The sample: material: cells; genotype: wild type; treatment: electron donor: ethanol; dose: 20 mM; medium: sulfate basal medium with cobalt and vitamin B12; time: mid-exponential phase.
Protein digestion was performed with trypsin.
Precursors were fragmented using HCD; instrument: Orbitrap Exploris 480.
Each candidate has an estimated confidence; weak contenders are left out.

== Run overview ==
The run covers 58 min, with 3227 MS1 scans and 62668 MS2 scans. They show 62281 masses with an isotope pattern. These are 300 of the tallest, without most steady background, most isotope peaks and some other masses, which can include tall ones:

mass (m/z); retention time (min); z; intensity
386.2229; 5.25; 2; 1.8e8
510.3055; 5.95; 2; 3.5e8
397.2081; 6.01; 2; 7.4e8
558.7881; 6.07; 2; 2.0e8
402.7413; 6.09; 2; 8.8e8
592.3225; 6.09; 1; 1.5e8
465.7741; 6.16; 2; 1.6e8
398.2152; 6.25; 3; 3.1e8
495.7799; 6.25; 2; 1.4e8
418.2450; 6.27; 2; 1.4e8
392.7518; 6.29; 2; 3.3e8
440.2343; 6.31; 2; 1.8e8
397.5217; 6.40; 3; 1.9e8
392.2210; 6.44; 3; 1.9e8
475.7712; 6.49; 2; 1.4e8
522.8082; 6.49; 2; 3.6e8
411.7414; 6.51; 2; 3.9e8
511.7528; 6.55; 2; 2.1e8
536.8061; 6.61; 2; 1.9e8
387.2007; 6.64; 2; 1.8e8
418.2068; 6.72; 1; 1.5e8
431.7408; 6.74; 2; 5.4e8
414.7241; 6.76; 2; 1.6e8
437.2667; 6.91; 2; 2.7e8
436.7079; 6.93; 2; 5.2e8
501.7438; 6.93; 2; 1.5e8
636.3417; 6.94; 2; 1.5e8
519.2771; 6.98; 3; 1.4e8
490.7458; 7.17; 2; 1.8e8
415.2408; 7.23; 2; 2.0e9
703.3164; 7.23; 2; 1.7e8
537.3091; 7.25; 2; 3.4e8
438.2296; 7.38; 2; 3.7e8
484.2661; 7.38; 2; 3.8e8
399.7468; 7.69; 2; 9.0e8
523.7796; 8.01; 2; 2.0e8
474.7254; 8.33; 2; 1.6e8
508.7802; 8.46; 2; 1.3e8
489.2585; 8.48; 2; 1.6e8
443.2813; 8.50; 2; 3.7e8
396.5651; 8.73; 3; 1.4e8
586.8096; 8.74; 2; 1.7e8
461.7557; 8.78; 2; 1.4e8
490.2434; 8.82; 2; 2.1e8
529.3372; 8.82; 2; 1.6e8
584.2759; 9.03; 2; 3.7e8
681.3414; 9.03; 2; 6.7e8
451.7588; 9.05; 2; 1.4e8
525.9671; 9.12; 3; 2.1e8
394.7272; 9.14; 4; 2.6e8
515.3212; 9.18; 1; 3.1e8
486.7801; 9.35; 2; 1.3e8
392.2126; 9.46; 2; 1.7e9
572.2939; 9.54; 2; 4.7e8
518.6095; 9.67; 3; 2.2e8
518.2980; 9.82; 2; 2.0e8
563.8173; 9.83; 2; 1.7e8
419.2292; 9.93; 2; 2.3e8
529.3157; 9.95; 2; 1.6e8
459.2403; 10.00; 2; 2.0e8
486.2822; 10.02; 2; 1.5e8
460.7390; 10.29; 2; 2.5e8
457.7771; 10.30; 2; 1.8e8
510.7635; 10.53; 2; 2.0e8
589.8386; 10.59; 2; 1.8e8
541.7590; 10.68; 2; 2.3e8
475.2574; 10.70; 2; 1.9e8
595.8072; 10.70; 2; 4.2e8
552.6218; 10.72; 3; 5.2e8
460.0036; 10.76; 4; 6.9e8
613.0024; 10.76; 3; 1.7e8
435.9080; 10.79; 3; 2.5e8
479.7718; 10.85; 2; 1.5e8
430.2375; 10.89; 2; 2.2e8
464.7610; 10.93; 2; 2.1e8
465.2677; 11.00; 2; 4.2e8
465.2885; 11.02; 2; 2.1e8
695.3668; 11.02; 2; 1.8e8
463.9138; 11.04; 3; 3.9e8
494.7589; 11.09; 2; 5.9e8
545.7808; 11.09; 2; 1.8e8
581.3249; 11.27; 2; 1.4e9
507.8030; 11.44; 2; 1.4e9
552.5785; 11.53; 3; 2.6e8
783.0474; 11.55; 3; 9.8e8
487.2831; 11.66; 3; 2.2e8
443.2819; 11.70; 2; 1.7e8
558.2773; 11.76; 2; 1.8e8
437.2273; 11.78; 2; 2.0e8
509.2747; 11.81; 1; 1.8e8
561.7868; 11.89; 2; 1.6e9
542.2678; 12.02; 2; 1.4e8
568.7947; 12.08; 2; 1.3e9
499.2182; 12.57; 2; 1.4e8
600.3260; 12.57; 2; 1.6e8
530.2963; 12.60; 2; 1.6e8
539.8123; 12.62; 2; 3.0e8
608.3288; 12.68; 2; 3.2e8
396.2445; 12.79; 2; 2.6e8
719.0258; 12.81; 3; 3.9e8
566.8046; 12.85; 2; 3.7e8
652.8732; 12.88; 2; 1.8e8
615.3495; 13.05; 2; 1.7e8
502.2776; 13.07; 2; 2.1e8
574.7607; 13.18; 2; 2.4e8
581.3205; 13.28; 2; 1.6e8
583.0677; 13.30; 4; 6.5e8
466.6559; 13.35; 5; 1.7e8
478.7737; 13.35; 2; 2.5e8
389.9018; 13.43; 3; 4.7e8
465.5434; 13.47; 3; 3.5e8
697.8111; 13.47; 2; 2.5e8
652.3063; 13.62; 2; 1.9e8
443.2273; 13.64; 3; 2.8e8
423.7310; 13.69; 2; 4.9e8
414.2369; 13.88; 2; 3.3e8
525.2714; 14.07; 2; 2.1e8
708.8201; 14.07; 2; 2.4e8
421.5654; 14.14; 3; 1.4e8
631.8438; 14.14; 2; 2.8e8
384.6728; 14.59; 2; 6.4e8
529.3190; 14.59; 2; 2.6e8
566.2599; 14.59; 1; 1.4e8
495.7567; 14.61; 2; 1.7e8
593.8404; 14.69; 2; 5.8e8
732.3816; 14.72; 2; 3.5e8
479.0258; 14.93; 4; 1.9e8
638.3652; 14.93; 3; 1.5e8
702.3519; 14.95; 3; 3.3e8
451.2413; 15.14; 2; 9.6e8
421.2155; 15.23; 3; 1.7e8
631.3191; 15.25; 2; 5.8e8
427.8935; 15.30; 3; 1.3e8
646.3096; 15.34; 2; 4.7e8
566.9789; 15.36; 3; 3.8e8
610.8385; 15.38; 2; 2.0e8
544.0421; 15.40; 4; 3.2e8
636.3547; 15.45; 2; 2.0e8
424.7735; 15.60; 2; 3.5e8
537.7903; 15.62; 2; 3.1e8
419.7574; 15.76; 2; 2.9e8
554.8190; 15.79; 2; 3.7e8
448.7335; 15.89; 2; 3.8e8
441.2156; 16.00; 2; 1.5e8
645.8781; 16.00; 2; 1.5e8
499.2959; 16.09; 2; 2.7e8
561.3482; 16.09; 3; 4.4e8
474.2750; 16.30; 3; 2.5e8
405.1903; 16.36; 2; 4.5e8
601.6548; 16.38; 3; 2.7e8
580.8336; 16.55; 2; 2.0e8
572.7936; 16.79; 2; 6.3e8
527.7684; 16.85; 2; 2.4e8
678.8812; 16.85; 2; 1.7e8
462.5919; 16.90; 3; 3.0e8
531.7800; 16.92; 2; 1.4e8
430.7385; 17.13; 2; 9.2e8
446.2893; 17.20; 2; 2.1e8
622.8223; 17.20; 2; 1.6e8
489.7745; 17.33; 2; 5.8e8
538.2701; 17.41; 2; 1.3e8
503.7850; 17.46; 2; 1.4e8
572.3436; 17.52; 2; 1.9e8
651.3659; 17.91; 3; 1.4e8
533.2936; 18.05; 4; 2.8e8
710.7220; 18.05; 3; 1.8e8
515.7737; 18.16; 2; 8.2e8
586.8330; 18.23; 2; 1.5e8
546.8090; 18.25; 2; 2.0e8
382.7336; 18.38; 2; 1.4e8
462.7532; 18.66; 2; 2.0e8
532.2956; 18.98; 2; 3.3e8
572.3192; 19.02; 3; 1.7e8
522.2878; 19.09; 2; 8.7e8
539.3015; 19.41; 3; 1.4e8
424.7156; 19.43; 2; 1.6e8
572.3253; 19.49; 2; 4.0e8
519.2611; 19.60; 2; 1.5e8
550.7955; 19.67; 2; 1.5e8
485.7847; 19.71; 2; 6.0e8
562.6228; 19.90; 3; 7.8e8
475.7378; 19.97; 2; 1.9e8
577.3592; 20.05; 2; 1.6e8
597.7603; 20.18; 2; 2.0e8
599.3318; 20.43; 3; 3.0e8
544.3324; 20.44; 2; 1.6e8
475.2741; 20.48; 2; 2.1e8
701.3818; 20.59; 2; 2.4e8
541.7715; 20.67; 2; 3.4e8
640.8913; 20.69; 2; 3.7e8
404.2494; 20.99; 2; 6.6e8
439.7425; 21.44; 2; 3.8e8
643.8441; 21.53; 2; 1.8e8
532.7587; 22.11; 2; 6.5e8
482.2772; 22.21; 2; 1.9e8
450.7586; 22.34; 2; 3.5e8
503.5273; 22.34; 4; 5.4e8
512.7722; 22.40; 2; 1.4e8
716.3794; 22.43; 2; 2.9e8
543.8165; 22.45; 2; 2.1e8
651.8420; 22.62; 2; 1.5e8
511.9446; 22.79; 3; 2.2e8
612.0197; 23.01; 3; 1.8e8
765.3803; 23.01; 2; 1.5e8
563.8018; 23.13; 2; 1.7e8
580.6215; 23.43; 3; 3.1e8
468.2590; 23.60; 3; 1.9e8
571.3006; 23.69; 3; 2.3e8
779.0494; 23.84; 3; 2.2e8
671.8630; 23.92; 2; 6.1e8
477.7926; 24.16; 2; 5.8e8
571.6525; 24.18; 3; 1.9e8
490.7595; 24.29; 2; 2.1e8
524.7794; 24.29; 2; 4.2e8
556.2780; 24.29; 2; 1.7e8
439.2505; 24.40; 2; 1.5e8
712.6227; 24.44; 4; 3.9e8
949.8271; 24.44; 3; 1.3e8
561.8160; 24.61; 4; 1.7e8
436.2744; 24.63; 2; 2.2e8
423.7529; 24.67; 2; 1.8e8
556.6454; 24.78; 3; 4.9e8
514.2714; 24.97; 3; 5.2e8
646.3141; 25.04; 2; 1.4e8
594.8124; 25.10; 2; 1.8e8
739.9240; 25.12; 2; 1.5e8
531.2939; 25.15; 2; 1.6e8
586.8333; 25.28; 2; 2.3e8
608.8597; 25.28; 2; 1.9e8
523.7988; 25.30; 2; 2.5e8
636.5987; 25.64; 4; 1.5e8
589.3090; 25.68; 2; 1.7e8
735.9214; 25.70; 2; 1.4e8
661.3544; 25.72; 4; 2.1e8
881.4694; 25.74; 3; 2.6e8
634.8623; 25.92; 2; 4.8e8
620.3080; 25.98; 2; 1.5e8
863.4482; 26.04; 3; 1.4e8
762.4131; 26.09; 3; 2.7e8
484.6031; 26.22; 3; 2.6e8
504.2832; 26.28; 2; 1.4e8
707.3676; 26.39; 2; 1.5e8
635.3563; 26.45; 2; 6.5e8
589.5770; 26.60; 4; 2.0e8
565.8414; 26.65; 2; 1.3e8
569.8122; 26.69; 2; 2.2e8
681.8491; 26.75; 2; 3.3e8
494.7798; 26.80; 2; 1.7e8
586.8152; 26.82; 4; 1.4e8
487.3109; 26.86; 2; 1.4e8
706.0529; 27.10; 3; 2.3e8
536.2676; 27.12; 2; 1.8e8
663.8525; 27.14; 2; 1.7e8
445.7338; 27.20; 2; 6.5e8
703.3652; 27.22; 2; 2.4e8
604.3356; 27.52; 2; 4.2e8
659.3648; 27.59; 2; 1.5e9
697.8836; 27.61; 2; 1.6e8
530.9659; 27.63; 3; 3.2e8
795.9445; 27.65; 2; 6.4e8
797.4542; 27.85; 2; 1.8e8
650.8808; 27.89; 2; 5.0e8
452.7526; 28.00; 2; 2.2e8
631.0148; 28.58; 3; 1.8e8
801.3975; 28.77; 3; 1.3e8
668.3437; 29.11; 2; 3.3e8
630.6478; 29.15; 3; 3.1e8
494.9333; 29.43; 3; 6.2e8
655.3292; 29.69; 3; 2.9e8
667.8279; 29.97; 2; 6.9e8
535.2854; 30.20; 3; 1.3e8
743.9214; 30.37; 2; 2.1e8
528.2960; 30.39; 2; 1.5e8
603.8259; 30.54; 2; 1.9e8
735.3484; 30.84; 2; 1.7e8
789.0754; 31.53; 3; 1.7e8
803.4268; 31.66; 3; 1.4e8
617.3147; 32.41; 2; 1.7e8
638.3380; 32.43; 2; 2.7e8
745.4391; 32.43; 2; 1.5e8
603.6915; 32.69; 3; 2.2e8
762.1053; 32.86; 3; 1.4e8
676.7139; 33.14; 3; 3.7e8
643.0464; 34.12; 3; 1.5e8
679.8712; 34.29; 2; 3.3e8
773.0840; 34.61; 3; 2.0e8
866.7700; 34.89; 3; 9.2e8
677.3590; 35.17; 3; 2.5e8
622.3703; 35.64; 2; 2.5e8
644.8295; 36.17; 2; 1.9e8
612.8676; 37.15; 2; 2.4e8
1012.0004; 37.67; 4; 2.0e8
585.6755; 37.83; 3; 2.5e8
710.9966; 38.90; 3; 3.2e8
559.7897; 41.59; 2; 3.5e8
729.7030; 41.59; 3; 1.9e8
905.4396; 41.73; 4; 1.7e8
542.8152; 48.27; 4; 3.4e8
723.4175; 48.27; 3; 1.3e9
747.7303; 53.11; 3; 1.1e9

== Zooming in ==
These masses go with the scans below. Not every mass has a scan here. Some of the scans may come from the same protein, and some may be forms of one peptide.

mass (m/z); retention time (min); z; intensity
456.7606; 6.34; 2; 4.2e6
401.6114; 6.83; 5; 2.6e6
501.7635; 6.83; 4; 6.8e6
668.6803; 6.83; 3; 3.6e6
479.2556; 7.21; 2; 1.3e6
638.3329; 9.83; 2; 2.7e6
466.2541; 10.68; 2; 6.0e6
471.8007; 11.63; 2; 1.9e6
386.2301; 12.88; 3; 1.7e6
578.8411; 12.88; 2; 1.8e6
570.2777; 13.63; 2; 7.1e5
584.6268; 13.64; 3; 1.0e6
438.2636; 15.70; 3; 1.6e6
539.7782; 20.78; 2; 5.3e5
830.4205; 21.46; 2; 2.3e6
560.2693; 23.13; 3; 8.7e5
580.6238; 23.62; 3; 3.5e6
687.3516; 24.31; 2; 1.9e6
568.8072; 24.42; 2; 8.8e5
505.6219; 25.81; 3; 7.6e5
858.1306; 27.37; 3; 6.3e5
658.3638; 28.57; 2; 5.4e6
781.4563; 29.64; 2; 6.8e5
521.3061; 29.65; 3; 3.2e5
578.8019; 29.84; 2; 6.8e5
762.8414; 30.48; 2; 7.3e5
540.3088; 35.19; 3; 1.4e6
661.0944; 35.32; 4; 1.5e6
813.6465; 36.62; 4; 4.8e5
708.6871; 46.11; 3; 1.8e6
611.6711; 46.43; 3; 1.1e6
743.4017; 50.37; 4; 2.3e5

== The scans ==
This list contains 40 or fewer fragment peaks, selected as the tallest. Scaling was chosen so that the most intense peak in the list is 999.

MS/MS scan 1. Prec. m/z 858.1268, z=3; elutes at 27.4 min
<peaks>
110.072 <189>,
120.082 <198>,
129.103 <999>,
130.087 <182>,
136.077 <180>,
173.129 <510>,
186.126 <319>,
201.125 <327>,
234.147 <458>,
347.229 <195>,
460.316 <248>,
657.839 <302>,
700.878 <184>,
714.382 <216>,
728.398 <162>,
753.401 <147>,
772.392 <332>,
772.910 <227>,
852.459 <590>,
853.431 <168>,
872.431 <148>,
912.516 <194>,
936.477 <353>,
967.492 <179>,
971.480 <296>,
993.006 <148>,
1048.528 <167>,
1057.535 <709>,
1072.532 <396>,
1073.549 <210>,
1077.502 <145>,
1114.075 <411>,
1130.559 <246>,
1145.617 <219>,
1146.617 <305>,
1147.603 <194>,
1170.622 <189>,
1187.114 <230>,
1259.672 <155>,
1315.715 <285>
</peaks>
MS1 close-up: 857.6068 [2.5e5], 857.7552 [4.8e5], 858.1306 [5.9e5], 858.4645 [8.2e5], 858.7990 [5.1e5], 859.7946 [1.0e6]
Marked peaks:
- 129.10: y1-H2O
- 852.46: precursor-NH3+++
- 173.13: a2
- 234.15: y2
- 1072.53: b10
- 201.13: b2
- 1146.62: y10 iso1
- 657.84: b13++
- 971.48: b9
- 1315.72: y12
- 460.32: y4
- 1145.62: y10
- 714.38: b14++
- 347.23: y3
- 130.09: y1-NH3
- 1048.53: b20-NH3++
Putative peptide: TVDEARGELTGKGLDEAQLELLSK
Estimated probability: 90%
Next best: none

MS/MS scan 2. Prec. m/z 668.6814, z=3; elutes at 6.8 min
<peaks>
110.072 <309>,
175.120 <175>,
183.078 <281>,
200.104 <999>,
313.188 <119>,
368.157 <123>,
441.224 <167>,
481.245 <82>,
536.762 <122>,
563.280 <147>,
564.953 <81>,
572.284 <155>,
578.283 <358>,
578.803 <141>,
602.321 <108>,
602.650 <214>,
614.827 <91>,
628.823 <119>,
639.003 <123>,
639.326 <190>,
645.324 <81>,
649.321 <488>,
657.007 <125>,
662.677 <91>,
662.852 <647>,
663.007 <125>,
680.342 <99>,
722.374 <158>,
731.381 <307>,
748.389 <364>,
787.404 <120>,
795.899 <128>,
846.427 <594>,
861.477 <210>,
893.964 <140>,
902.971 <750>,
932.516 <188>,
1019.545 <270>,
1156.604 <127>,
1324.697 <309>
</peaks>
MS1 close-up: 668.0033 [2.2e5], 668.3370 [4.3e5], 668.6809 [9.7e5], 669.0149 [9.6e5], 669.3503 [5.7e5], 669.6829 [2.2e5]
Marked peaks:
- 200.10: b2
- 902.97: y16++
- 662.85: y12++
- 846.43: y15++
- 649.32: y5
- 748.39: y6
- 578.28: y4
- 110.07: imm(H)
- 1324.70: y12
- 731.38: y13++
- 183.08: b2-NH3
- 1019.55: y9
- 861.48: y7
- 932.52: y8
- 175.12: y1
- 441.22: y3
- 722.37: y13-H2O++
- 572.28: b11++
- 563.28: b11-H2O++
- 578.80: y10++
- 893.96: y16-H2O++
- 795.90: y14++
- 1156.60: y10
- 663.01: precursor-NH3+++
- 368.16: int(TEH)
- 536.76: b10++
- 313.19: b3
- 628.82: b12++
- 680.34: b6
- 662.68: precursor-H2O+++
- 481.25: int(LTEH)
Putative peptide: AQLTEHPAHSALVAHHER
Estimated probability: 99%
Next best: none

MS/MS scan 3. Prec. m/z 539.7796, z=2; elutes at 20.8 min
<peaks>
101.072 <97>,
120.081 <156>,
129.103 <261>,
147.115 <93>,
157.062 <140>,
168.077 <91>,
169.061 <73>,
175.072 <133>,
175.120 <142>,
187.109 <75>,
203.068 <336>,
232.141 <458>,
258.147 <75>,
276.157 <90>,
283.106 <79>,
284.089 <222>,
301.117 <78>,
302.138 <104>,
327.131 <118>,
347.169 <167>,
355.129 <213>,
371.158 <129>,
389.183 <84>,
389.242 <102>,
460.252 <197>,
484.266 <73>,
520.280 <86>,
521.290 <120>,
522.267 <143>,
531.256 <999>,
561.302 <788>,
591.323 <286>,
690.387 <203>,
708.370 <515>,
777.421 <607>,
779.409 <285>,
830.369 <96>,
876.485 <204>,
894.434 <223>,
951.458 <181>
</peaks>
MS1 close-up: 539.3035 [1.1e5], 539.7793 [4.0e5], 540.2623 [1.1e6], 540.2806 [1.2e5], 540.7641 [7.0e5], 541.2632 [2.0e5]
Marked peaks:
- 531.26: precursor-NH3++
- 777.42: y7
- 203.07: b2
- 591.32: y5
- 129.10: y1-H2O
- 876.49: y8
- 690.39: y6
- 175.07: a2
- 371.16: b4-H2O
- 302.14: b3
- 389.24: y3
- 147.12: y1
- 276.16: y2
- 520.28: y4
- 258.15: y2-H2O
- 187.11: int(VS)
Putative peptide: SDVSVAMIEK
Estimated probability: 99%
Next best: none
Apparently also in the isolation window: QGDAFTLDGR (2+), giving y1 175.12, y2 232.14, b3 301.12, y3 347.17, y4 460.25, y5 561.30, y6 708.37, y7 779.41, y8 894.43, y9 951.46

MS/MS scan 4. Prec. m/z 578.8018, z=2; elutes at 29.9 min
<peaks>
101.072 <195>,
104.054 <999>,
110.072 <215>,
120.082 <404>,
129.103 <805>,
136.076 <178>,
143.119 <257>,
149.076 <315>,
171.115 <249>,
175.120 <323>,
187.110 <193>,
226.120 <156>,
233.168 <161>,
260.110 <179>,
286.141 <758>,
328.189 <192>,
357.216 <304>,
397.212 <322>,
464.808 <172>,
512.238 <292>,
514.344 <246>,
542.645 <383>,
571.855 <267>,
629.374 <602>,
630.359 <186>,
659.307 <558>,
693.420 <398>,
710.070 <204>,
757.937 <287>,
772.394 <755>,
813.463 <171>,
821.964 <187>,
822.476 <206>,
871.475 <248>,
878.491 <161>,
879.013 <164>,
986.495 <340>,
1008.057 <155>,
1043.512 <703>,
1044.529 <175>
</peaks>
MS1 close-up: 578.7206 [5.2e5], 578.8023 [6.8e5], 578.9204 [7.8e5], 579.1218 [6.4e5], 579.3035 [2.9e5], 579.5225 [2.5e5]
Marked peaks:
- 129.10: y1-H2O
- 286.14: b3
- 772.39: y6
- 1043.51: y9
- 659.31: y5
- 120.08: imm(F)
- 986.50: y8
- 397.21: y3
- 512.24: y4
- 143.12: a2
- 171.12: b2
- 328.19: int(DVL)
- 136.08: imm(Y)
Putative peptide: LGDVLFDYSK
Estimated probability: 99%
Next best: none

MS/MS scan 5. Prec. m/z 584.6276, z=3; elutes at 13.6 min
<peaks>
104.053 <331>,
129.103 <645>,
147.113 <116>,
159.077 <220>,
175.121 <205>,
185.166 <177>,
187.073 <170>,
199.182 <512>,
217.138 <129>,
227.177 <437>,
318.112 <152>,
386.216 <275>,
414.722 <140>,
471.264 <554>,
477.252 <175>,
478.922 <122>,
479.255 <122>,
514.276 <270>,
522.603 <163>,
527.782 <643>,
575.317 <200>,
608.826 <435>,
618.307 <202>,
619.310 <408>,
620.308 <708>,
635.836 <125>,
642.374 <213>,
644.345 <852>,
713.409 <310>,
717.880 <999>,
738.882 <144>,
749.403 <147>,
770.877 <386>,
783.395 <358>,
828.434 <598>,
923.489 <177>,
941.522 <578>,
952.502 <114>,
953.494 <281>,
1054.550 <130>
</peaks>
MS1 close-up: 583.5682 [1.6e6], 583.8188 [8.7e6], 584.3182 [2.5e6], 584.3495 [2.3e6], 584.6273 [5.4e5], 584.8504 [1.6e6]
Marked peaks:
- 717.88: y12++
- 644.35: y11++
- 608.83: y10++
- 783.40: y13++
- 104.05: imm(M)
- 159.08: a2
- 175.12: y1
- 187.07: b2
- 522.60: y13+++
- 318.11: b3
- 635.84: y11-NH3++
- 479.26: y12+++ iso1
- 478.92: y12+++
Putative peptide: DAMFAGEKINRTENR
Estimated probability: 90%
Next best: none
Apparently also in the isolation window: LLLDAKQPNR (2+), giving b2 227.18, y3 386.22, y4 514.28, y5 642.37, y6 713.41, y7 828.43, y8 941.52

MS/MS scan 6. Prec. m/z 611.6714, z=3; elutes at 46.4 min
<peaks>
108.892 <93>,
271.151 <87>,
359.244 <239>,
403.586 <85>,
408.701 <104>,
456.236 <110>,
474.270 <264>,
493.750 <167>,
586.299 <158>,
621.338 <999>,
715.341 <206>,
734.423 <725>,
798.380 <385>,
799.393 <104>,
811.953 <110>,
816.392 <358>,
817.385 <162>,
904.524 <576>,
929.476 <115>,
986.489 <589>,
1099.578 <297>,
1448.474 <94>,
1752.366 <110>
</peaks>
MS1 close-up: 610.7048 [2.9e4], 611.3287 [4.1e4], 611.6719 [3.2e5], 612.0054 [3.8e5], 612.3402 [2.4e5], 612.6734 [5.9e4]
Marked peaks:
- 621.34: y5
- 734.42: y6
- 986.49: b9
- 904.52: y8
- 798.38: b7-H2O
- 816.39: b7
- 1099.58: b10
- 474.27: y4
- 359.24: y3
- 715.34: b6
- 493.75: b9++
- 586.30: b5
- 929.48: b8
- 456.24: b8-H2O++
- 408.70: b7++
- 271.15: b2
Putative peptide: NRVTDETLGLLFDLAR
Estimated probability: 99%
Next best: none

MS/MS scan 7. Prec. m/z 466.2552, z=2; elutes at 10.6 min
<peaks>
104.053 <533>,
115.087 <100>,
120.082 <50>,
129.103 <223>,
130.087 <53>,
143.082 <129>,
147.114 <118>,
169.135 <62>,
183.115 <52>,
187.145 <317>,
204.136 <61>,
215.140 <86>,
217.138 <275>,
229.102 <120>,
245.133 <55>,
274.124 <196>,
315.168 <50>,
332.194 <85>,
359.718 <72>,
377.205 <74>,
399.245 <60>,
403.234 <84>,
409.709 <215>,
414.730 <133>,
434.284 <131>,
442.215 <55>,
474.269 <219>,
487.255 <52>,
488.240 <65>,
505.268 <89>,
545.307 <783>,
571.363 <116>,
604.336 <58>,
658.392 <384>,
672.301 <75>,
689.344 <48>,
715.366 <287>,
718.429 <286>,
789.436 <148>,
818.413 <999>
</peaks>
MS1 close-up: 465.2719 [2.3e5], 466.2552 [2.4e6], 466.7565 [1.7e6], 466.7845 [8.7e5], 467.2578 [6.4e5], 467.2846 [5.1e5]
Marked peaks:
- 545.31: y6
- 104.05: imm(M)
- 658.39: y7
- 217.14: int(MI-CO)
- 129.10: y1-H2O
- 474.27: y5
- 274.12: b3
- 789.44: y8
- 143.08: b2
- 147.11: y1
- 115.09: a2
- 332.19: y3
- 403.23: y4
- 204.14: y2
- 245.13: int(MI)
- 130.09: y1-NH3
- 315.17: y3-NH3
Putative peptide: AAMIAAAQGK
Estimated probability: 90%
Next best: none

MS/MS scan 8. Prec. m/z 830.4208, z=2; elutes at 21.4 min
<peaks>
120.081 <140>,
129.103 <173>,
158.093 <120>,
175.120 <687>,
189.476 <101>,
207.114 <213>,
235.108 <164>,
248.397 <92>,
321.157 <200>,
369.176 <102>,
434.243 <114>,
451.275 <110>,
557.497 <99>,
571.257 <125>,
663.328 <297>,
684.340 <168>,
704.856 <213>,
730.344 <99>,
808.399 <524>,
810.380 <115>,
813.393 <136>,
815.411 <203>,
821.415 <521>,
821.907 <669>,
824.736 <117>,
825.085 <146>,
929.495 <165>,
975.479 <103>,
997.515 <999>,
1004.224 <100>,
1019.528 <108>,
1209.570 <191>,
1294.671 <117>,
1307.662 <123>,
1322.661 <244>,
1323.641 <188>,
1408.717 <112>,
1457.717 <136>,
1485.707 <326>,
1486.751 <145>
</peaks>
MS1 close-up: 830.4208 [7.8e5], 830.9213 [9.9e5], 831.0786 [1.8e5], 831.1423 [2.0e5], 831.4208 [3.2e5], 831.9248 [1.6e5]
Marked peaks:
- 997.52: y8
- 175.12: y1
- 821.91: precursor-NH3++
- 821.42: precursor-H2O++
- 1485.71: b13
- 663.33: b6
- 1322.66: b12
- 704.86: y12-NH3++
- 207.11: a2
- 321.16: y2-NH3
- 1209.57: b11
- 235.11: b2
- 120.08: imm(F)
- 1457.72: a13
- 1307.66: y11-NH3
- 158.09: y1-NH3
- 434.24: y3-NH3
- 1408.72: y12-NH3
- 451.28: y3
- 975.48: b9
Putative peptide: SFTGNRPTNSFLYR
Estimated probability: 90%
Next best: none

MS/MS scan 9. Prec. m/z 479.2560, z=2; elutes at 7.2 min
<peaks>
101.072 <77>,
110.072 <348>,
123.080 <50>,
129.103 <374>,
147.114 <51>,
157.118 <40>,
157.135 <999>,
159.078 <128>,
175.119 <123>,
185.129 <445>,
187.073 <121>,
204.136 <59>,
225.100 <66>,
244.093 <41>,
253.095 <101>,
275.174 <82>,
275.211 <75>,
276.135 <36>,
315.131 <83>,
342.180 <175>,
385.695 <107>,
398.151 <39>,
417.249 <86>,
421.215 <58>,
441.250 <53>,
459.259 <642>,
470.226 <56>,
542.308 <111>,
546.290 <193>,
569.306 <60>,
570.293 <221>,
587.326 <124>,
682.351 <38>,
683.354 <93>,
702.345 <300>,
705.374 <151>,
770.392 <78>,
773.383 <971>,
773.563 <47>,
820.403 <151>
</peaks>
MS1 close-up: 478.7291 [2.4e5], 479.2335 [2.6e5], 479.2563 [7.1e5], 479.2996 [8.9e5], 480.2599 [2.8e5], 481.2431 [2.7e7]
Marked peaks:
- 157.14: a2
- 773.38: y8
- 459.26: y5
- 185.13: b2
- 129.10: y1-H2O
- 702.35: y7
- 570.29: y6-NH3
- 159.08: int(SA)
- 187.07: int(AD)
- 315.13: int(ADQ)
- 275.17: y3
- 101.07: imm(Q)
- 569.31: y6-H2O
- 204.14: y2
- 441.25: y5-H2O
- 147.11: y1
- 244.09: int(DQ)
Putative peptide: ALADQPSAGK
Estimated probability: 99%
Next best: none

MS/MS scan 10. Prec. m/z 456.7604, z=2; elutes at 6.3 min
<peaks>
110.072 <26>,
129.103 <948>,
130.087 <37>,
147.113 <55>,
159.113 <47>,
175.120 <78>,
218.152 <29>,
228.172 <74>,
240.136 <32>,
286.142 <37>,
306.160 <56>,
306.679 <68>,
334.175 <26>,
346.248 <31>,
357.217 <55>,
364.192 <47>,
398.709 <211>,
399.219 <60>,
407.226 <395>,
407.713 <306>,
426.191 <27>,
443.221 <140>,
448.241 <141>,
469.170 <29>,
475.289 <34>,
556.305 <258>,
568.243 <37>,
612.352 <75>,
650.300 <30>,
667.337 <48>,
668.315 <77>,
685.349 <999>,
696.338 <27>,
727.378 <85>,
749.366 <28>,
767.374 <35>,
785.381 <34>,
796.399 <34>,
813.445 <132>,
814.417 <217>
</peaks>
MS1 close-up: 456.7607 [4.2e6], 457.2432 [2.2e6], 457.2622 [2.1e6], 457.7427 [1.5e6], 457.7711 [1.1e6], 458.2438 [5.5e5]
Marked peaks:
- 685.35: y5
- 407.23: y6++
- 556.31: y4
- 398.71: y6-NH3++
- 443.22: y3
- 813.45: y6
- 175.12: y1
- 228.17: b2
- 306.16: y2
- 357.22: b3
- 667.34: y5-H2O
- 426.19: y3-NH3
- 110.07: imm(H)
- 334.18: y5-H2O++
Putative peptide: VKELHMR
Estimated probability: 99%
Next best: none

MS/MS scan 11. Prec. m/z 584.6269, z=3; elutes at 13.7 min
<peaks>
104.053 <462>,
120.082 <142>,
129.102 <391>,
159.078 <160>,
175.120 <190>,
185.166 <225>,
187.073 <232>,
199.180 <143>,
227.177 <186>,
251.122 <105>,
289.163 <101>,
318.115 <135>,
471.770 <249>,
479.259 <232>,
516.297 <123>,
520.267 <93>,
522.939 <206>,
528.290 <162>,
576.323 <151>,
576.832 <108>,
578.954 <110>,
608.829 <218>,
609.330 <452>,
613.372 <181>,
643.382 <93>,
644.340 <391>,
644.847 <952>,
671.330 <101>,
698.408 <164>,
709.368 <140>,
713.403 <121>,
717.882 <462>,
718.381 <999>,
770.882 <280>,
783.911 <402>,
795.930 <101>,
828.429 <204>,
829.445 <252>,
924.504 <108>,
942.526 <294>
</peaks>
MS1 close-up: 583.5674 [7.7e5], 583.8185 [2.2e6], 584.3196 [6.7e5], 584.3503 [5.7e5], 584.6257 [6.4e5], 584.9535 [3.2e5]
The same precursor as scan 5 and at about the same time. Shared peaks include scan 5's b2, b3, y1, y10++ and y12++.
Marked peaks:
- 104.05: imm(M)
- 717.88: y12++
- 187.07: b2
- 608.83: y10++
- 175.12: y1
- 159.08: a2
- 120.08: imm(F)
- 709.37: y12-NH3++
- 318.12: b3
- 578.95: precursor-NH3+++
- 289.16: y2
Putative peptide: DAMFAGEKINRTENR
Estimated probability: 90%
Next best: none

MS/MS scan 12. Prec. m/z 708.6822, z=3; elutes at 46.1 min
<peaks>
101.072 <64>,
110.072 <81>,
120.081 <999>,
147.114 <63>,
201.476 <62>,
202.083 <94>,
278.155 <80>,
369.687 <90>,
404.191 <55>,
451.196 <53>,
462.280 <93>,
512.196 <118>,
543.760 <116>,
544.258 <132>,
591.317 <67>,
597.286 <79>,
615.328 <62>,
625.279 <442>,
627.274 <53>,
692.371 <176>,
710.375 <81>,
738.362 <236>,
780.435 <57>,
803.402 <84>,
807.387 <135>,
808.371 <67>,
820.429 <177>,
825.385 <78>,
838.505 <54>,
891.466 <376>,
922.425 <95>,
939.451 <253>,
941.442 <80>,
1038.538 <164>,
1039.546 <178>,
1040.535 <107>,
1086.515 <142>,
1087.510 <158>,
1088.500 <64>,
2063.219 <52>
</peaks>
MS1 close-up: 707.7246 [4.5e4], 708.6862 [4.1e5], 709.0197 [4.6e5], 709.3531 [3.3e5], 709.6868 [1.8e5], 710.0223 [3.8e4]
Marked peaks:
- 120.08: imm(F)
- 625.28: b5
- 891.47: y8
- 939.45: b8
- 738.36: b6
- 1039.55: y9 iso1
- 820.43: y7
- 692.37: y6
- 1038.54: y9
- 1087.51: b9 iso1
- 1086.52: b9
- 807.39: b7-H2O
- 544.26: b9++ iso1
- 512.20: b4
- 543.76: b9++
- 922.43: b8-NH3
- 202.08: int(SN)
- 462.28: y4
- 369.69: b6++
- 803.40: y7-NH3
- 110.07: imm(H)
- 710.38: a6
- 278.16: y2
- 597.29: a5
- 591.32: y5
- 808.37: b7-NH3
- 101.07: imm(Q)
- 147.11: y1
- 404.19: b7-H2O++
Putative peptide: HQDMLLSNFFAQTEALMK
Estimated probability: 99%
Next best: none

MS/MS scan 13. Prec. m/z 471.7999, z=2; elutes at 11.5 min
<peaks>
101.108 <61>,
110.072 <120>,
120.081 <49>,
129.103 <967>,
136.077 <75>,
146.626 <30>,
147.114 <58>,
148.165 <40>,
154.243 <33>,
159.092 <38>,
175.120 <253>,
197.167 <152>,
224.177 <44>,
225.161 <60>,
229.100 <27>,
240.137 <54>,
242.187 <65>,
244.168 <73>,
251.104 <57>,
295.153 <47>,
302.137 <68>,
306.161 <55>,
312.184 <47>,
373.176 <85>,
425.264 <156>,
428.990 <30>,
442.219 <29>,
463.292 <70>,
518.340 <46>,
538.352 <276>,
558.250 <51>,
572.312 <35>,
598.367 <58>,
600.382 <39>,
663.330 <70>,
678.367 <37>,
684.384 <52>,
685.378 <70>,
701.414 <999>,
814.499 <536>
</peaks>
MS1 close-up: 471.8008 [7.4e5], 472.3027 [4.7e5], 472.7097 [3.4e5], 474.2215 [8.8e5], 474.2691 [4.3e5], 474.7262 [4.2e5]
Marked peaks:
- 701.41: y5
- 814.50: y6
- 538.35: y4
- 175.12: y1
- 425.26: y3
- 110.07: imm(H)
- 136.08: imm(Y)
- 463.29: precursor-NH3++
- 242.19: b2
- 101.11: a1
- 225.16: b2-NH3
- 684.38: y5-NH3
- 295.15: y2-NH3
- 312.18: y2
- 518.34: b4
- 224.18: b2-H2O
Putative peptide: KLYLIHR
Estimated probability: 99%
Next best: none

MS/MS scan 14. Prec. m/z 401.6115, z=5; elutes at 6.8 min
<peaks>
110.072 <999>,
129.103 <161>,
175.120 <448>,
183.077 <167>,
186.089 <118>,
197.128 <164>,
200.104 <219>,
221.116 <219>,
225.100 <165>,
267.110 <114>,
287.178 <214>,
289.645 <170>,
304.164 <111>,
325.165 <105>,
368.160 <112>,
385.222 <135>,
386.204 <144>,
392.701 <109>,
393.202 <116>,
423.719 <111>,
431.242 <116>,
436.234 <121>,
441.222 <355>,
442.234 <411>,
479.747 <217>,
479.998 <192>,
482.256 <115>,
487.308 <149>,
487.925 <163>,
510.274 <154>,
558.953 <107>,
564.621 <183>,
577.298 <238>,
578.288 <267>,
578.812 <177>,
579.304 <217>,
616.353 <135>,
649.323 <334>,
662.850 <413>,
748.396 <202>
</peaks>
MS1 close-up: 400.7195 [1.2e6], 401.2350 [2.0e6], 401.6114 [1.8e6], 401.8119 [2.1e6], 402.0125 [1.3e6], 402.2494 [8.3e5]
The same neutral mass as scan 2, in a different charge state and at about the same time. The peaks in common include scan 2's b2, y1, y3, y4, y5, y6, y10++ and y12++.
Marked peaks:
- 110.07: imm(H)
- 175.12: y1
- 662.85: y12++
- 442.23: y12+++
- 441.22: y3
- 649.32: y5
- 578.29: y4
- 200.10: b2
- 221.12: y3++
- 748.40: y6
- 564.62: y15+++
- 578.81: y10++
- 289.65: y4++
- 183.08: b2-NH3
- 225.10: int(HS)
- 487.93: y13+++
- 510.27: y9++
- 386.20: y10+++
- 431.24: y7++
- 267.11: int(EH)
- 368.16: int(TEH)
- 304.16: y2
- 325.17: y5++
Putative peptide: AQLTEHPAHSALVAHHER
Estimated probability: 99%
Next best: none

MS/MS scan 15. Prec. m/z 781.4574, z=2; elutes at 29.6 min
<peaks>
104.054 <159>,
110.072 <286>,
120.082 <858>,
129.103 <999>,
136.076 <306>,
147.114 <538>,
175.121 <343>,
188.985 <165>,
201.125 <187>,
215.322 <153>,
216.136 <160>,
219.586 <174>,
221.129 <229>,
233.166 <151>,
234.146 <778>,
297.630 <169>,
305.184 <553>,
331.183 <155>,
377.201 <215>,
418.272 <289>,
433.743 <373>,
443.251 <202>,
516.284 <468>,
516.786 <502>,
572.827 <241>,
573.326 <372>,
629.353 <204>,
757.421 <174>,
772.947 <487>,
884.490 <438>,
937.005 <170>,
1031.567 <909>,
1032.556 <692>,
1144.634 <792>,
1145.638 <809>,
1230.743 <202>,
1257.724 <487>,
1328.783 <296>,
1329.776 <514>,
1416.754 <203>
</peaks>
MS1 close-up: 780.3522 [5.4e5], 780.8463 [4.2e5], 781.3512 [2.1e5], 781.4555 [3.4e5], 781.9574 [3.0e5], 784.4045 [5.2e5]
Marked peaks:
- 129.10: y1-H2O
- 1031.57: b9
- 120.08: imm(F)
- 1145.64: b10 iso1
- 1144.63: b10
- 234.15: y2
- 305.18: y3
- 147.11: y1
- 516.79: b9++ iso1
- 772.95: precursor-NH3++
- 1257.72: b11
- 516.28: b9++
- 884.49: b8
- 433.74: b8-H2O++
- 1328.78: b12
- 418.27: y4
- 572.83: b10++
- 377.20: b7-H2O++
- 216.14: y2-H2O
Putative peptide: RVSPETTLFIIASK
Estimated probability: 90%
Next best: none

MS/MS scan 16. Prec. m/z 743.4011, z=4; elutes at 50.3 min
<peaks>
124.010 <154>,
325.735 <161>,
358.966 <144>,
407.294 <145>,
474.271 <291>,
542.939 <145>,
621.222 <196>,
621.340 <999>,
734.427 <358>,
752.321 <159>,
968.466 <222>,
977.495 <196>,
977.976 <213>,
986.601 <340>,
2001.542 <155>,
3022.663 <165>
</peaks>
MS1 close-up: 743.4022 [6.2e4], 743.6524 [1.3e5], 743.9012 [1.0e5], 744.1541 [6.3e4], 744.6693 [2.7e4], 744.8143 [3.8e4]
Against scan 6, the neutral mass is about 1137.58 Da heavier. Shared peaks include that scan's y4, y5 and y6. Shifted by that mass, divided by the ion's charge: that scan's b7++ to 977.50 (b17++ here).
Marked peaks:
- 621.34: y5
- 734.43: y6
- 474.27: y4
- 968.47: b17-H2O++
- 977.50: b17++
Putative peptide: LGDVLFDYSKNRVTDETLGLLFDLAR
Estimated probability: 60%
Next best: none

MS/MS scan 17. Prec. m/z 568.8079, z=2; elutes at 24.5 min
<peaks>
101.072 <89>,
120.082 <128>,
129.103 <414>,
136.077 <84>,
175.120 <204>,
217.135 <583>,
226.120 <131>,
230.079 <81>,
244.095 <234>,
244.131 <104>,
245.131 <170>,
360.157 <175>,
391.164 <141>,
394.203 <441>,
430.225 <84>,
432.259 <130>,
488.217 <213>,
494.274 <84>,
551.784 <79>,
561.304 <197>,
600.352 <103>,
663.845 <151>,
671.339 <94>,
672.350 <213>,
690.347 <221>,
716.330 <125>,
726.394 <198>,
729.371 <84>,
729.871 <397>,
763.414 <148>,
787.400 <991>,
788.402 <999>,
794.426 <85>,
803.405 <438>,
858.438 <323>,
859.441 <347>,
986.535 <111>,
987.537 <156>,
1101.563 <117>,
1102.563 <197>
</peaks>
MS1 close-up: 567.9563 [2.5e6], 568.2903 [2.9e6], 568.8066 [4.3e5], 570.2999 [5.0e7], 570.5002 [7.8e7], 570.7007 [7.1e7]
Marked peaks: no ion series assigned
Putative peptide: no peptide assigned

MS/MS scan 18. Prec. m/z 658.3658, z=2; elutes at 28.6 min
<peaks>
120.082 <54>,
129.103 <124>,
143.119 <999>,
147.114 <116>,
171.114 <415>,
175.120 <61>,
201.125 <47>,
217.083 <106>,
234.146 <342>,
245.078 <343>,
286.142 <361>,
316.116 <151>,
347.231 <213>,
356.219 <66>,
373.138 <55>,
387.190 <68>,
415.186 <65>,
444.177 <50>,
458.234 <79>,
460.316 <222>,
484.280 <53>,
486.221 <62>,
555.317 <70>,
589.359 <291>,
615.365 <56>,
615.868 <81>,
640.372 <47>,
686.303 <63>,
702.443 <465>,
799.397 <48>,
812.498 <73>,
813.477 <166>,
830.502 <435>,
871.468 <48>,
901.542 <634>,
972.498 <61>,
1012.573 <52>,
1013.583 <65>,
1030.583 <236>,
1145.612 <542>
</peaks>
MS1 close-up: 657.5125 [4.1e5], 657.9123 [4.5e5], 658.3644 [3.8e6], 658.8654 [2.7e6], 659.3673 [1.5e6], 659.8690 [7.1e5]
Against scan 1, this peptide measures about 1256.64 Da lighter. Recurring here: scan 1's y2, y3, y4 and y10.
Marked peaks:
- 143.12: a2
- 901.54: y8
- 1145.61: y10
- 702.44: y6
- 830.50: y7
- 171.11: b2
- 286.14: b3
- 245.08: int(DE)
- 234.15: y2
- 589.36: y5
- 1030.58: y9
- 460.32: y4
- 347.23: y3
- 813.48: y7-NH3
- 316.12: int(DEA)
- 129.10: y1-H2O
- 147.11: y1
- 217.08: int(DE-CO)
- 812.50: y7-H2O
- 387.19: a4
- 356.22: int(LEL)
- 1013.58: y9-H2O iso1
- 415.19: b4
- 486.22: b5
- 484.28: int(QLEL)
- 1012.57: y9-H2O
- 444.18: int(DEAQ)
- 201.13: int(LS)
Putative peptide: GLDEAQLELLSK
Estimated probability: 99%
Next best: none

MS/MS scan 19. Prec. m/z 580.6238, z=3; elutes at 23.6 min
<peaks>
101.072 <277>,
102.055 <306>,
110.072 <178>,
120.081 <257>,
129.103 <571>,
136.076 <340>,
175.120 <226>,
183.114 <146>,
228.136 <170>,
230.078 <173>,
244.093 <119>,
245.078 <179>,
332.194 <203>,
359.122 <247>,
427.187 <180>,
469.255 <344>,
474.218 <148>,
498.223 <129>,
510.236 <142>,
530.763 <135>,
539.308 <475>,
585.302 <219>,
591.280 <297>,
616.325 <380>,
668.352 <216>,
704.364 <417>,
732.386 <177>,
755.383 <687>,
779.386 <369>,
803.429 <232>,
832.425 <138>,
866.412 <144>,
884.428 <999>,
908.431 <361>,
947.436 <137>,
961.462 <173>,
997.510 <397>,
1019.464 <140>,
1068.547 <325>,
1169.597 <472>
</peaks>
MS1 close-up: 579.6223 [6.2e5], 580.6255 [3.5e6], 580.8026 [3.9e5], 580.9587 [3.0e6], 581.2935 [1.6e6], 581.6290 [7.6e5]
Marked peaks:
- 884.43: y8
- 755.38: y7
- 539.31: y5
- 1169.60: y11
- 997.51: y9
- 1068.55: y10
- 102.06: imm(E)
- 359.12: int(NDE)
- 175.12: y1
- 585.30: y11++
- 668.35: y6
- 245.08: int(DE)
- 110.07: imm(H)
- 230.08: int(ND)
- 228.14: b2
- 866.41: y8-H2O
- 244.09: int(EGG)
Putative peptide: INDEVTAIESEGGLHR
Estimated probability: 90%
Next best: none
Apparently also in the isolation window: KFEEGLQEYFHNAK (3+), giving y3 332.19, y4 469.26, b5 591.28, y5 616.33, b6 704.36, y6 779.39, b7 832.43, y7 908.43, b8 961.46

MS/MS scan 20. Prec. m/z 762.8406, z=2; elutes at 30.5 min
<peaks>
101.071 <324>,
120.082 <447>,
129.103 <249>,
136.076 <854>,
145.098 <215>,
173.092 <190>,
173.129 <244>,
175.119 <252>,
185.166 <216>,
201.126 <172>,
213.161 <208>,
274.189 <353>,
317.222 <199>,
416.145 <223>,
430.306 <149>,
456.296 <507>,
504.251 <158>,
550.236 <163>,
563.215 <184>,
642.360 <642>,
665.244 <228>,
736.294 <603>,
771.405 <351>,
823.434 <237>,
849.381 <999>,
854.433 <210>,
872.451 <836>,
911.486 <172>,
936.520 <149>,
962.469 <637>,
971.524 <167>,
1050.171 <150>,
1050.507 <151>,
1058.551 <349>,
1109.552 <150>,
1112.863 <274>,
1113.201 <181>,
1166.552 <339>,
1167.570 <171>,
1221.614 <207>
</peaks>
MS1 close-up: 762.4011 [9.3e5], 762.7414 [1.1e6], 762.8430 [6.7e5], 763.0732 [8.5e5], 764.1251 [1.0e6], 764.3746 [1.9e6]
Marked peaks:
- 849.38: y7
- 962.47: y8
- 736.29: y6
- 120.08: imm(F)
- 1166.55: y10
- 101.07: imm(Q)
- 175.12: y1
- 665.24: y5
- 416.15: b4
- 563.22: b5
- 550.24: y4
- 1109.55: y9
Putative peptide: DDQGFILADDEMR
Estimated probability: 99%
Next best: none
Apparently also in the isolation window: VLAENGPAALQYSVTEGEPALR (3+), giving b2 213.16, y4 456.30, y6 642.36, y7 771.41, b9 823.43, y8 872.45, b10 936.52, y9 971.52, y10 1058.55, y11 1221.61

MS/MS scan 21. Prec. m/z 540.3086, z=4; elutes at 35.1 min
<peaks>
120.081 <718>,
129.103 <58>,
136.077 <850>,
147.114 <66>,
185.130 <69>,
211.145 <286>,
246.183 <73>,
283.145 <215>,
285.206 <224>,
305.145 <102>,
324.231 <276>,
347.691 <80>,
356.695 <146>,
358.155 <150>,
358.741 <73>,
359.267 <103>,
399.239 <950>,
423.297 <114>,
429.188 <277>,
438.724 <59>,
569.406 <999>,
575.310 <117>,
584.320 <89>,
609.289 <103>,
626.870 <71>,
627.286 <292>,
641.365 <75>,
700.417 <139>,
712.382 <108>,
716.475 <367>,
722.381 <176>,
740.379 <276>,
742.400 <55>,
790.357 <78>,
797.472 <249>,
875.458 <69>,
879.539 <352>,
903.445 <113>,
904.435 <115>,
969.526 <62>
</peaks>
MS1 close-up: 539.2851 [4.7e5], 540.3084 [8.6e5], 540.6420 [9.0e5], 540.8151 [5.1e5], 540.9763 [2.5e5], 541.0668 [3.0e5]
Marked peaks: no ion series assigned
Putative peptide: not identified
Part of the spectrum fits: GYHAPTIYFPLIVK (3+), giving y1 147.11, y2 246.18, y3 359.27, b4 429.19, y5 569.41, b6 627.29, y6 716.48, y7 879.54

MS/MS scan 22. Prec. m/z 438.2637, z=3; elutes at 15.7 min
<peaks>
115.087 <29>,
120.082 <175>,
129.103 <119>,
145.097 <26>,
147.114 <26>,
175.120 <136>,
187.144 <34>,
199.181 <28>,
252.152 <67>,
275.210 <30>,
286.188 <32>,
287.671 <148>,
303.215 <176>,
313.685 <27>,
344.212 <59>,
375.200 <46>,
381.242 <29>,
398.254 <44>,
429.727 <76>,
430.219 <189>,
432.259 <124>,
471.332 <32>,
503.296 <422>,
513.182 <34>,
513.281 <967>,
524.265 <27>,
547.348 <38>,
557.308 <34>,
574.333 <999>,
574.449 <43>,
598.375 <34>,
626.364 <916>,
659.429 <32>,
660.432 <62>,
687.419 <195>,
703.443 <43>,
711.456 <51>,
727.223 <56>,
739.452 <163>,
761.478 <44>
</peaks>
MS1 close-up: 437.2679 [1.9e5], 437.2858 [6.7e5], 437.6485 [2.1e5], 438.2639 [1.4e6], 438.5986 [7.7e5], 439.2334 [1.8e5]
Marked peaks:
- 574.33: y5
- 513.28: b5
- 626.36: b6
- 503.30: y4
- 687.42: y6
- 303.22: y2
- 739.45: b7
- 287.67: y5++
- 175.12: y1
- 432.26: y3
- 252.15: y4++
- 344.21: y6++
- 711.46: a7
- 398.25: b4
- 557.31: y5-NH3
- 286.19: y2-NH3
- 313.69: b6++
Putative peptide: RAVADLLAAEKR
Estimated probability: 99%
Next best: none

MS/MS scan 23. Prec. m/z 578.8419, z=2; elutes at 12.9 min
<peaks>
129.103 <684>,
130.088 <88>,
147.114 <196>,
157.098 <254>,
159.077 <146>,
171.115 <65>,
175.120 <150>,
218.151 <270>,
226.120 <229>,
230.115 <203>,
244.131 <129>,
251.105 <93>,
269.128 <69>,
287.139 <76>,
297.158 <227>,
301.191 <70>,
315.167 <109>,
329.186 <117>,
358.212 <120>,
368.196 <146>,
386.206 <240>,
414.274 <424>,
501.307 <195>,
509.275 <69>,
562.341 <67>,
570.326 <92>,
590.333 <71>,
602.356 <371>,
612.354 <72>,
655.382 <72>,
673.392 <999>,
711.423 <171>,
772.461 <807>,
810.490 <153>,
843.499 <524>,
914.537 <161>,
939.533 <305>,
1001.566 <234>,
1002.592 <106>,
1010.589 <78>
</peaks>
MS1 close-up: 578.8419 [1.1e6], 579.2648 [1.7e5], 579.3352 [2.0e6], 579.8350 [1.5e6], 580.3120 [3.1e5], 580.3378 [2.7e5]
Marked peaks:
- 129.10: y1-H2O
- 939.53: b9
- 218.15: y2
- 147.11: y1
- 711.42: b7
- 810.49: b8
- 329.19: y3-H2O
- 570.33: precursor-NH3++
- 130.09: y1-NH3
- 612.35: b6
Putative peptide: IRVGGEVVEAK
Estimated probability: 99%
Next best: none

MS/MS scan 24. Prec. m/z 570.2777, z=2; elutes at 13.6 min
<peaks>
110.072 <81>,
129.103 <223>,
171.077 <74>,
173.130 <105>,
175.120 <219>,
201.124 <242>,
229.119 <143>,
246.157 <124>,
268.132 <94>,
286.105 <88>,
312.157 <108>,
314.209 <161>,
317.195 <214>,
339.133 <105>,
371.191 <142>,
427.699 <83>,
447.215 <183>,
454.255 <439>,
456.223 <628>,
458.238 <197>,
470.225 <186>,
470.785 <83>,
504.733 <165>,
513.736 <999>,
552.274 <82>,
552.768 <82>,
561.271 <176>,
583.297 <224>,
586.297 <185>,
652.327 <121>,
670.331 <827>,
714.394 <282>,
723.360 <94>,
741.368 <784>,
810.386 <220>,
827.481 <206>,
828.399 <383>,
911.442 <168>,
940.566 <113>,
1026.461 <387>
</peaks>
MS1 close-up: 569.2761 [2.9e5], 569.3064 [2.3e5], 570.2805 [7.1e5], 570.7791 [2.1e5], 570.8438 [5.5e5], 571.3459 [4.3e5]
Marked peaks: no ion series assigned
Putative peptide: unassigned

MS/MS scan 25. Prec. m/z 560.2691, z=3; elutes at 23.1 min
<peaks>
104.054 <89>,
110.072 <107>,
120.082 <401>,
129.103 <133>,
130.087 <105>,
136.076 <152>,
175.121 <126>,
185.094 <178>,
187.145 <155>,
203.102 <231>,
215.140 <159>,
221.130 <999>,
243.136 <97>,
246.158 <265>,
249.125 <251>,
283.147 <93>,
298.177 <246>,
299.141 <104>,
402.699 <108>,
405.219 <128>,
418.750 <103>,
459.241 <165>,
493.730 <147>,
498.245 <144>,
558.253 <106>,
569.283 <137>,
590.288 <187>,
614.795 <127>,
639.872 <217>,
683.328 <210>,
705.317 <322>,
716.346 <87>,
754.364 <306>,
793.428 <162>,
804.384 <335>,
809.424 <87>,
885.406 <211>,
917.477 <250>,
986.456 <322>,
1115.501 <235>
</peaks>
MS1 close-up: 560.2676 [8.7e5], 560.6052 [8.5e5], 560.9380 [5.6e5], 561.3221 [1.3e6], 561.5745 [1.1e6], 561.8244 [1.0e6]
Marked peaks:
- 221.13: a2
- 120.08: imm(F)
- 986.46: y9
- 754.36: y7
- 246.16: y2
- 249.13: b2
- 1115.50: y10
- 885.41: y8
- 683.33: y6
- 215.14: int(TL)
- 187.15: int(TL-CO)
- 493.73: y9++
- 498.25: y4
- 569.28: y5
- 614.80: y11++
- 175.12: y1
- 110.07: imm(H)
- 558.25: y10++
- 243.14: int(LE)
- 104.05: imm(M)
Putative peptide: TFTTLETMANAHDAR
Estimated probability: 99%
Next best: none
Apparently also in the isolation window: TTLVDHMFR (2+), giving b2 203.10, y4 590.29, y5 705.32, y6 804.38, y7 917.48

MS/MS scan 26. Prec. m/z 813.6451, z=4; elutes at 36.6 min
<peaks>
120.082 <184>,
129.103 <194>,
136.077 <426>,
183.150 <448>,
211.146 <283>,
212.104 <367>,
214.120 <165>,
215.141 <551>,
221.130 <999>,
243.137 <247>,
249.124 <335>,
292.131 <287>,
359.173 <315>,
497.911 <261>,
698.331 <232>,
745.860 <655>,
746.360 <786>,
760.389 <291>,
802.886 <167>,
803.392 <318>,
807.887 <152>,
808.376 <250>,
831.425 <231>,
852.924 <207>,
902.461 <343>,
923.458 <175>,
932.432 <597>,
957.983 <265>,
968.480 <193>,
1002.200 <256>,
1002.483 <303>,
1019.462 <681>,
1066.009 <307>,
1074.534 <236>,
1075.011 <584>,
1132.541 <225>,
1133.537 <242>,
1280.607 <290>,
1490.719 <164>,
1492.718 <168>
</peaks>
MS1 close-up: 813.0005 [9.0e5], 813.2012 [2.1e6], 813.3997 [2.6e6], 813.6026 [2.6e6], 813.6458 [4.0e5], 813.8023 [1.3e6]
Marked peaks:
- 221.13: a2
- 249.12: b2
- 760.39: y8
- 831.43: y9
- 129.10: y1-H2O
- 120.08: imm(F)
Putative peptide: TFTTLETMANAHDARDWFLAQAGDEAAVAK
Estimated probability: 60%
Next best: none

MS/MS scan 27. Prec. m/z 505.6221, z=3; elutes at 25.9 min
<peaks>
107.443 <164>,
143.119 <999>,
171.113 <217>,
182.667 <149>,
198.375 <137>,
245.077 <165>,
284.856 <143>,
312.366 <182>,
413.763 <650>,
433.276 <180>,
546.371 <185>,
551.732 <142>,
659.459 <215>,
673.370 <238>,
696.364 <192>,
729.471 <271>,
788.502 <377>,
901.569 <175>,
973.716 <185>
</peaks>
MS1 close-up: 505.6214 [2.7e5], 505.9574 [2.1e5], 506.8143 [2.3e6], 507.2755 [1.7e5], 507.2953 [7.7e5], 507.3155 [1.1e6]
Against scan 18, this peptide measures about 199.13 Da heavier. The peaks in common include that scan's b2. Shifted by that mass: that scan's y2 to 433.28 (y4 here), y3 to 546.37 (y5 here), y5 to 788.50 (y7 here), y6 to 901.57 (y8 here).
Marked peaks:
- 143.12: a2
- 788.50: y7
- 171.11: b2
- 546.37: y5
- 433.28: y4
- 901.57: y8
- 245.08: int(DE)
Putative peptide: GLDEAQLELLSKAK
Estimated probability: 90%
Next best: none

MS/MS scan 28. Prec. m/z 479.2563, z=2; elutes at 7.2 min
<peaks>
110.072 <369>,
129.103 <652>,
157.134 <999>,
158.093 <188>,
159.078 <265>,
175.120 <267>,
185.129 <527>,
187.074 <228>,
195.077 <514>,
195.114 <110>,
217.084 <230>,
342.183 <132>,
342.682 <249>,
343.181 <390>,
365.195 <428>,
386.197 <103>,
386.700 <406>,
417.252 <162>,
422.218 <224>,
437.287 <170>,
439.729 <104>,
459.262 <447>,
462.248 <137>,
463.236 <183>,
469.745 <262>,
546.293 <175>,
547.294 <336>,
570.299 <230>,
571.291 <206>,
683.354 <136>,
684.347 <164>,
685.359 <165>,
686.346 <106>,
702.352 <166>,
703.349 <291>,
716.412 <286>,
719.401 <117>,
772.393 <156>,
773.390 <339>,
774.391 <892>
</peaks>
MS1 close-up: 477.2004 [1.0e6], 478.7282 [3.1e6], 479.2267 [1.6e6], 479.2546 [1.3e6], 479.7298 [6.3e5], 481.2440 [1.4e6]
The same precursor as scan 9 and at about the same time. Shared peaks include that scan's b2, y5, y7 and y8.
Marked peaks:
- 157.13: a2
- 129.10: y1-H2O
- 185.13: b2
- 459.26: y5
- 773.39: y8
- 570.30: y6-NH3
- 702.35: y7
Putative peptide: ALADQPSAGK
Estimated probability: 90%
Next best: none

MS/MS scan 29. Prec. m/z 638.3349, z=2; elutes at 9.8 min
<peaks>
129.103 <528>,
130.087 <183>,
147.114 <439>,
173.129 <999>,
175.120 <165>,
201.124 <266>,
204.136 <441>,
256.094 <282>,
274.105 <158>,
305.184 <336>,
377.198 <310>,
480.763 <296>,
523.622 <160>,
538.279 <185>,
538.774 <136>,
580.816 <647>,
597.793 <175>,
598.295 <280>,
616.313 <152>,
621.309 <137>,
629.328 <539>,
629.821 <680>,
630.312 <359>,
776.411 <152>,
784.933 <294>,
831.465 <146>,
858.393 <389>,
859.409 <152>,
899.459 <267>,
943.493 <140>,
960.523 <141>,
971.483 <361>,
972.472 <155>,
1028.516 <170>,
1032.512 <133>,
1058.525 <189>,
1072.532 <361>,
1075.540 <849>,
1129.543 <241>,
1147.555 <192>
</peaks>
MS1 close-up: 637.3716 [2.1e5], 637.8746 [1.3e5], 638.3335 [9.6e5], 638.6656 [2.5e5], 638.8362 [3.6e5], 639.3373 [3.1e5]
Against scan 1, the neutral mass is about 1296.70 Da lighter. Shared peaks include scan 1's b2, b9 and b10.
Marked peaks:
- 173.13: a2
- 1075.54: y10
- 629.82: precursor-NH3++
- 629.33: precursor-H2O++
- 129.10: y1-H2O
- 204.14: y2
- 147.11: y1
- 858.39: b8
- 971.48: b9
- 1072.53: b10
- 305.18: y3
- 480.76: y9++
- 201.12: b2
- 1129.54: b11
- 1058.53: y10-NH3
- 538.28: y10++
- 130.09: y1-NH3
- 831.47: y8
- 960.52: y9
- 943.49: y9-NH3
Putative peptide: TVDEARGELTGK
Estimated probability: 99%
Next best: none

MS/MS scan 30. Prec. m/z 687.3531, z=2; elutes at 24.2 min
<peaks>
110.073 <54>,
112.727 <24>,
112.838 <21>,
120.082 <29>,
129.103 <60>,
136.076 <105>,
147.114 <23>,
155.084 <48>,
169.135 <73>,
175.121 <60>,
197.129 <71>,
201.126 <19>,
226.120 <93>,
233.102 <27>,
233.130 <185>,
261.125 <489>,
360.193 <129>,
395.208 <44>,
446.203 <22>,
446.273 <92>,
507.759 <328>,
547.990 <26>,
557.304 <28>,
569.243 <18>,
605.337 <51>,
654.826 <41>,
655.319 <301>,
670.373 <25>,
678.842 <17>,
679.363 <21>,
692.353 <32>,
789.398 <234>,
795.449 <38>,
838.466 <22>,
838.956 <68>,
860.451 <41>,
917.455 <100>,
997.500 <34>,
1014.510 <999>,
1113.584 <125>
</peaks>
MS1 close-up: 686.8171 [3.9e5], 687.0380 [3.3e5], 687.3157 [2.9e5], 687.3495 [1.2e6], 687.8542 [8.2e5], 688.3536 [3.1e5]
Marked peaks:
- 1014.51: y10
- 261.13: b2
- 507.76: y10++
- 789.40: y7
- 233.13: a2
- 360.19: b3
- 1113.58: y11
- 136.08: imm(Y)
- 917.46: y9
- 226.12: int(PGA)
- 446.27: y4
- 169.14: int(PV-CO)
- 197.13: int(PV)
- 175.12: y1
- 155.08: int(PG)
- 395.21: y7++
- 569.24: int(PGAPMD)
- 678.84: precursor-NH3++
Putative peptide: YPVPGAPMDVATR
Estimated probability: 99%
Next best: none

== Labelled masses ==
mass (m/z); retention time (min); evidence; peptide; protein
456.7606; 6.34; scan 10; VKELHMR; pgi
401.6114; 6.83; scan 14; AQLTEHPAHSALVAHHER; pgi
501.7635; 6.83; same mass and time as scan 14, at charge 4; AQLTEHPAHSALVAHHER; pgi
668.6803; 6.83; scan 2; AQLTEHPAHSALVAHHER; pgi
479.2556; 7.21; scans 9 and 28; ALADQPSAGK; Aminotransferase (A0A4P6I2J8)
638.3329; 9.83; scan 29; TVDEARGELTGK; pgi
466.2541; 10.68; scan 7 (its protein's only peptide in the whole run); AAMIAAAQGK; Toxin-antitoxin system HicB family antitoxin (A0A4P6HME8) (rests on one peptide)
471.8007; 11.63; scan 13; KLYLIHR; trxB
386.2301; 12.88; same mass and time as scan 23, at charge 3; IRVGGEVVEAK; trxB
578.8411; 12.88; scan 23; IRVGGEVVEAK; trxB
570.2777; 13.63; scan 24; unknown; -
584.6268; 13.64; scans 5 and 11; DAMFAGEKINRTENR; pgi
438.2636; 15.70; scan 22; RAVADLLAAEKR; Aminotransferase (A0A4P6I2J8)
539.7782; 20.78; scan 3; SDVSVAMIEK; trxB
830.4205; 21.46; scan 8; SFTGNRPTNSFLYR; pgi
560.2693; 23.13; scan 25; TFTTLETMANAHDAR; pgi
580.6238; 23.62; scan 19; INDEVTAIESEGGLHR; trxB
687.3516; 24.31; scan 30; YPVPGAPMDVATR; Aminotransferase (A0A4P6I2J8)
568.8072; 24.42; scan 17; unknown; -
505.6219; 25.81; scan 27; GLDEAQLELLSKAK; pgi
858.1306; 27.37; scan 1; TVDEARGELTGKGLDEAQLELLSK; pgi
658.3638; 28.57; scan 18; GLDEAQLELLSK; pgi
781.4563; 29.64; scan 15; RVSPETTLFIIASK; pgi
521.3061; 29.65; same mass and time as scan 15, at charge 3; RVSPETTLFIIASK; pgi
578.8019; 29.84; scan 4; LGDVLFDYSK; pgi
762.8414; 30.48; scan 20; DDQGFILADDEMR; trxB
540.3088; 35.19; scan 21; unknown; -
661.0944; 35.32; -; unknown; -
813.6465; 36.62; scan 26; TFTTLETMANAHDARDWFLAQAGDEAAVAK (uncertain); pgi, if the peptide is right
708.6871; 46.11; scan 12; HQDMLLSNFFAQTEALMK; pgi
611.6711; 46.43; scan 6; NRVTDETLGLLFDLAR; pgi
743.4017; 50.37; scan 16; LGDVLFDYSKNRVTDETLGLLFDLAR (uncertain); pgi, if the peptide is right

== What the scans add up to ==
- Scans 1, 2, 4, 5, 6, 8, 10, 11, 12, 14, 15, 18, 25, 27 and 29: 13 peptides of Glucose-6-phosphate isomerase (pgi, A0A4P6HNT4, Solidesulfovibrio carbinolicus). These scans cover residues 2-26, 43-68, 77-91, 193-221, 414-431 and 434-473 of its 549 residues. Scans 16 and 26 may belong here too.
- Scans 3, 13, 19, 20 and 23: 5 peptides of Thioredoxin reductase (trxB, A0A4P6HKC6, Solidesulfovibrio carbinolicus). These scans cover residues 25-34, 78-104, 168-174 and 252-264 of its 309 residues.
- Scans 9, 22, 28 and 30: 3 peptides of Aminotransferase (C3Y92_12810, A0A4P6I2J8, Solidesulfovibrio carbinolicus). These scans cover residues 56-65, 77-88 and 329-341 of its 389 residues.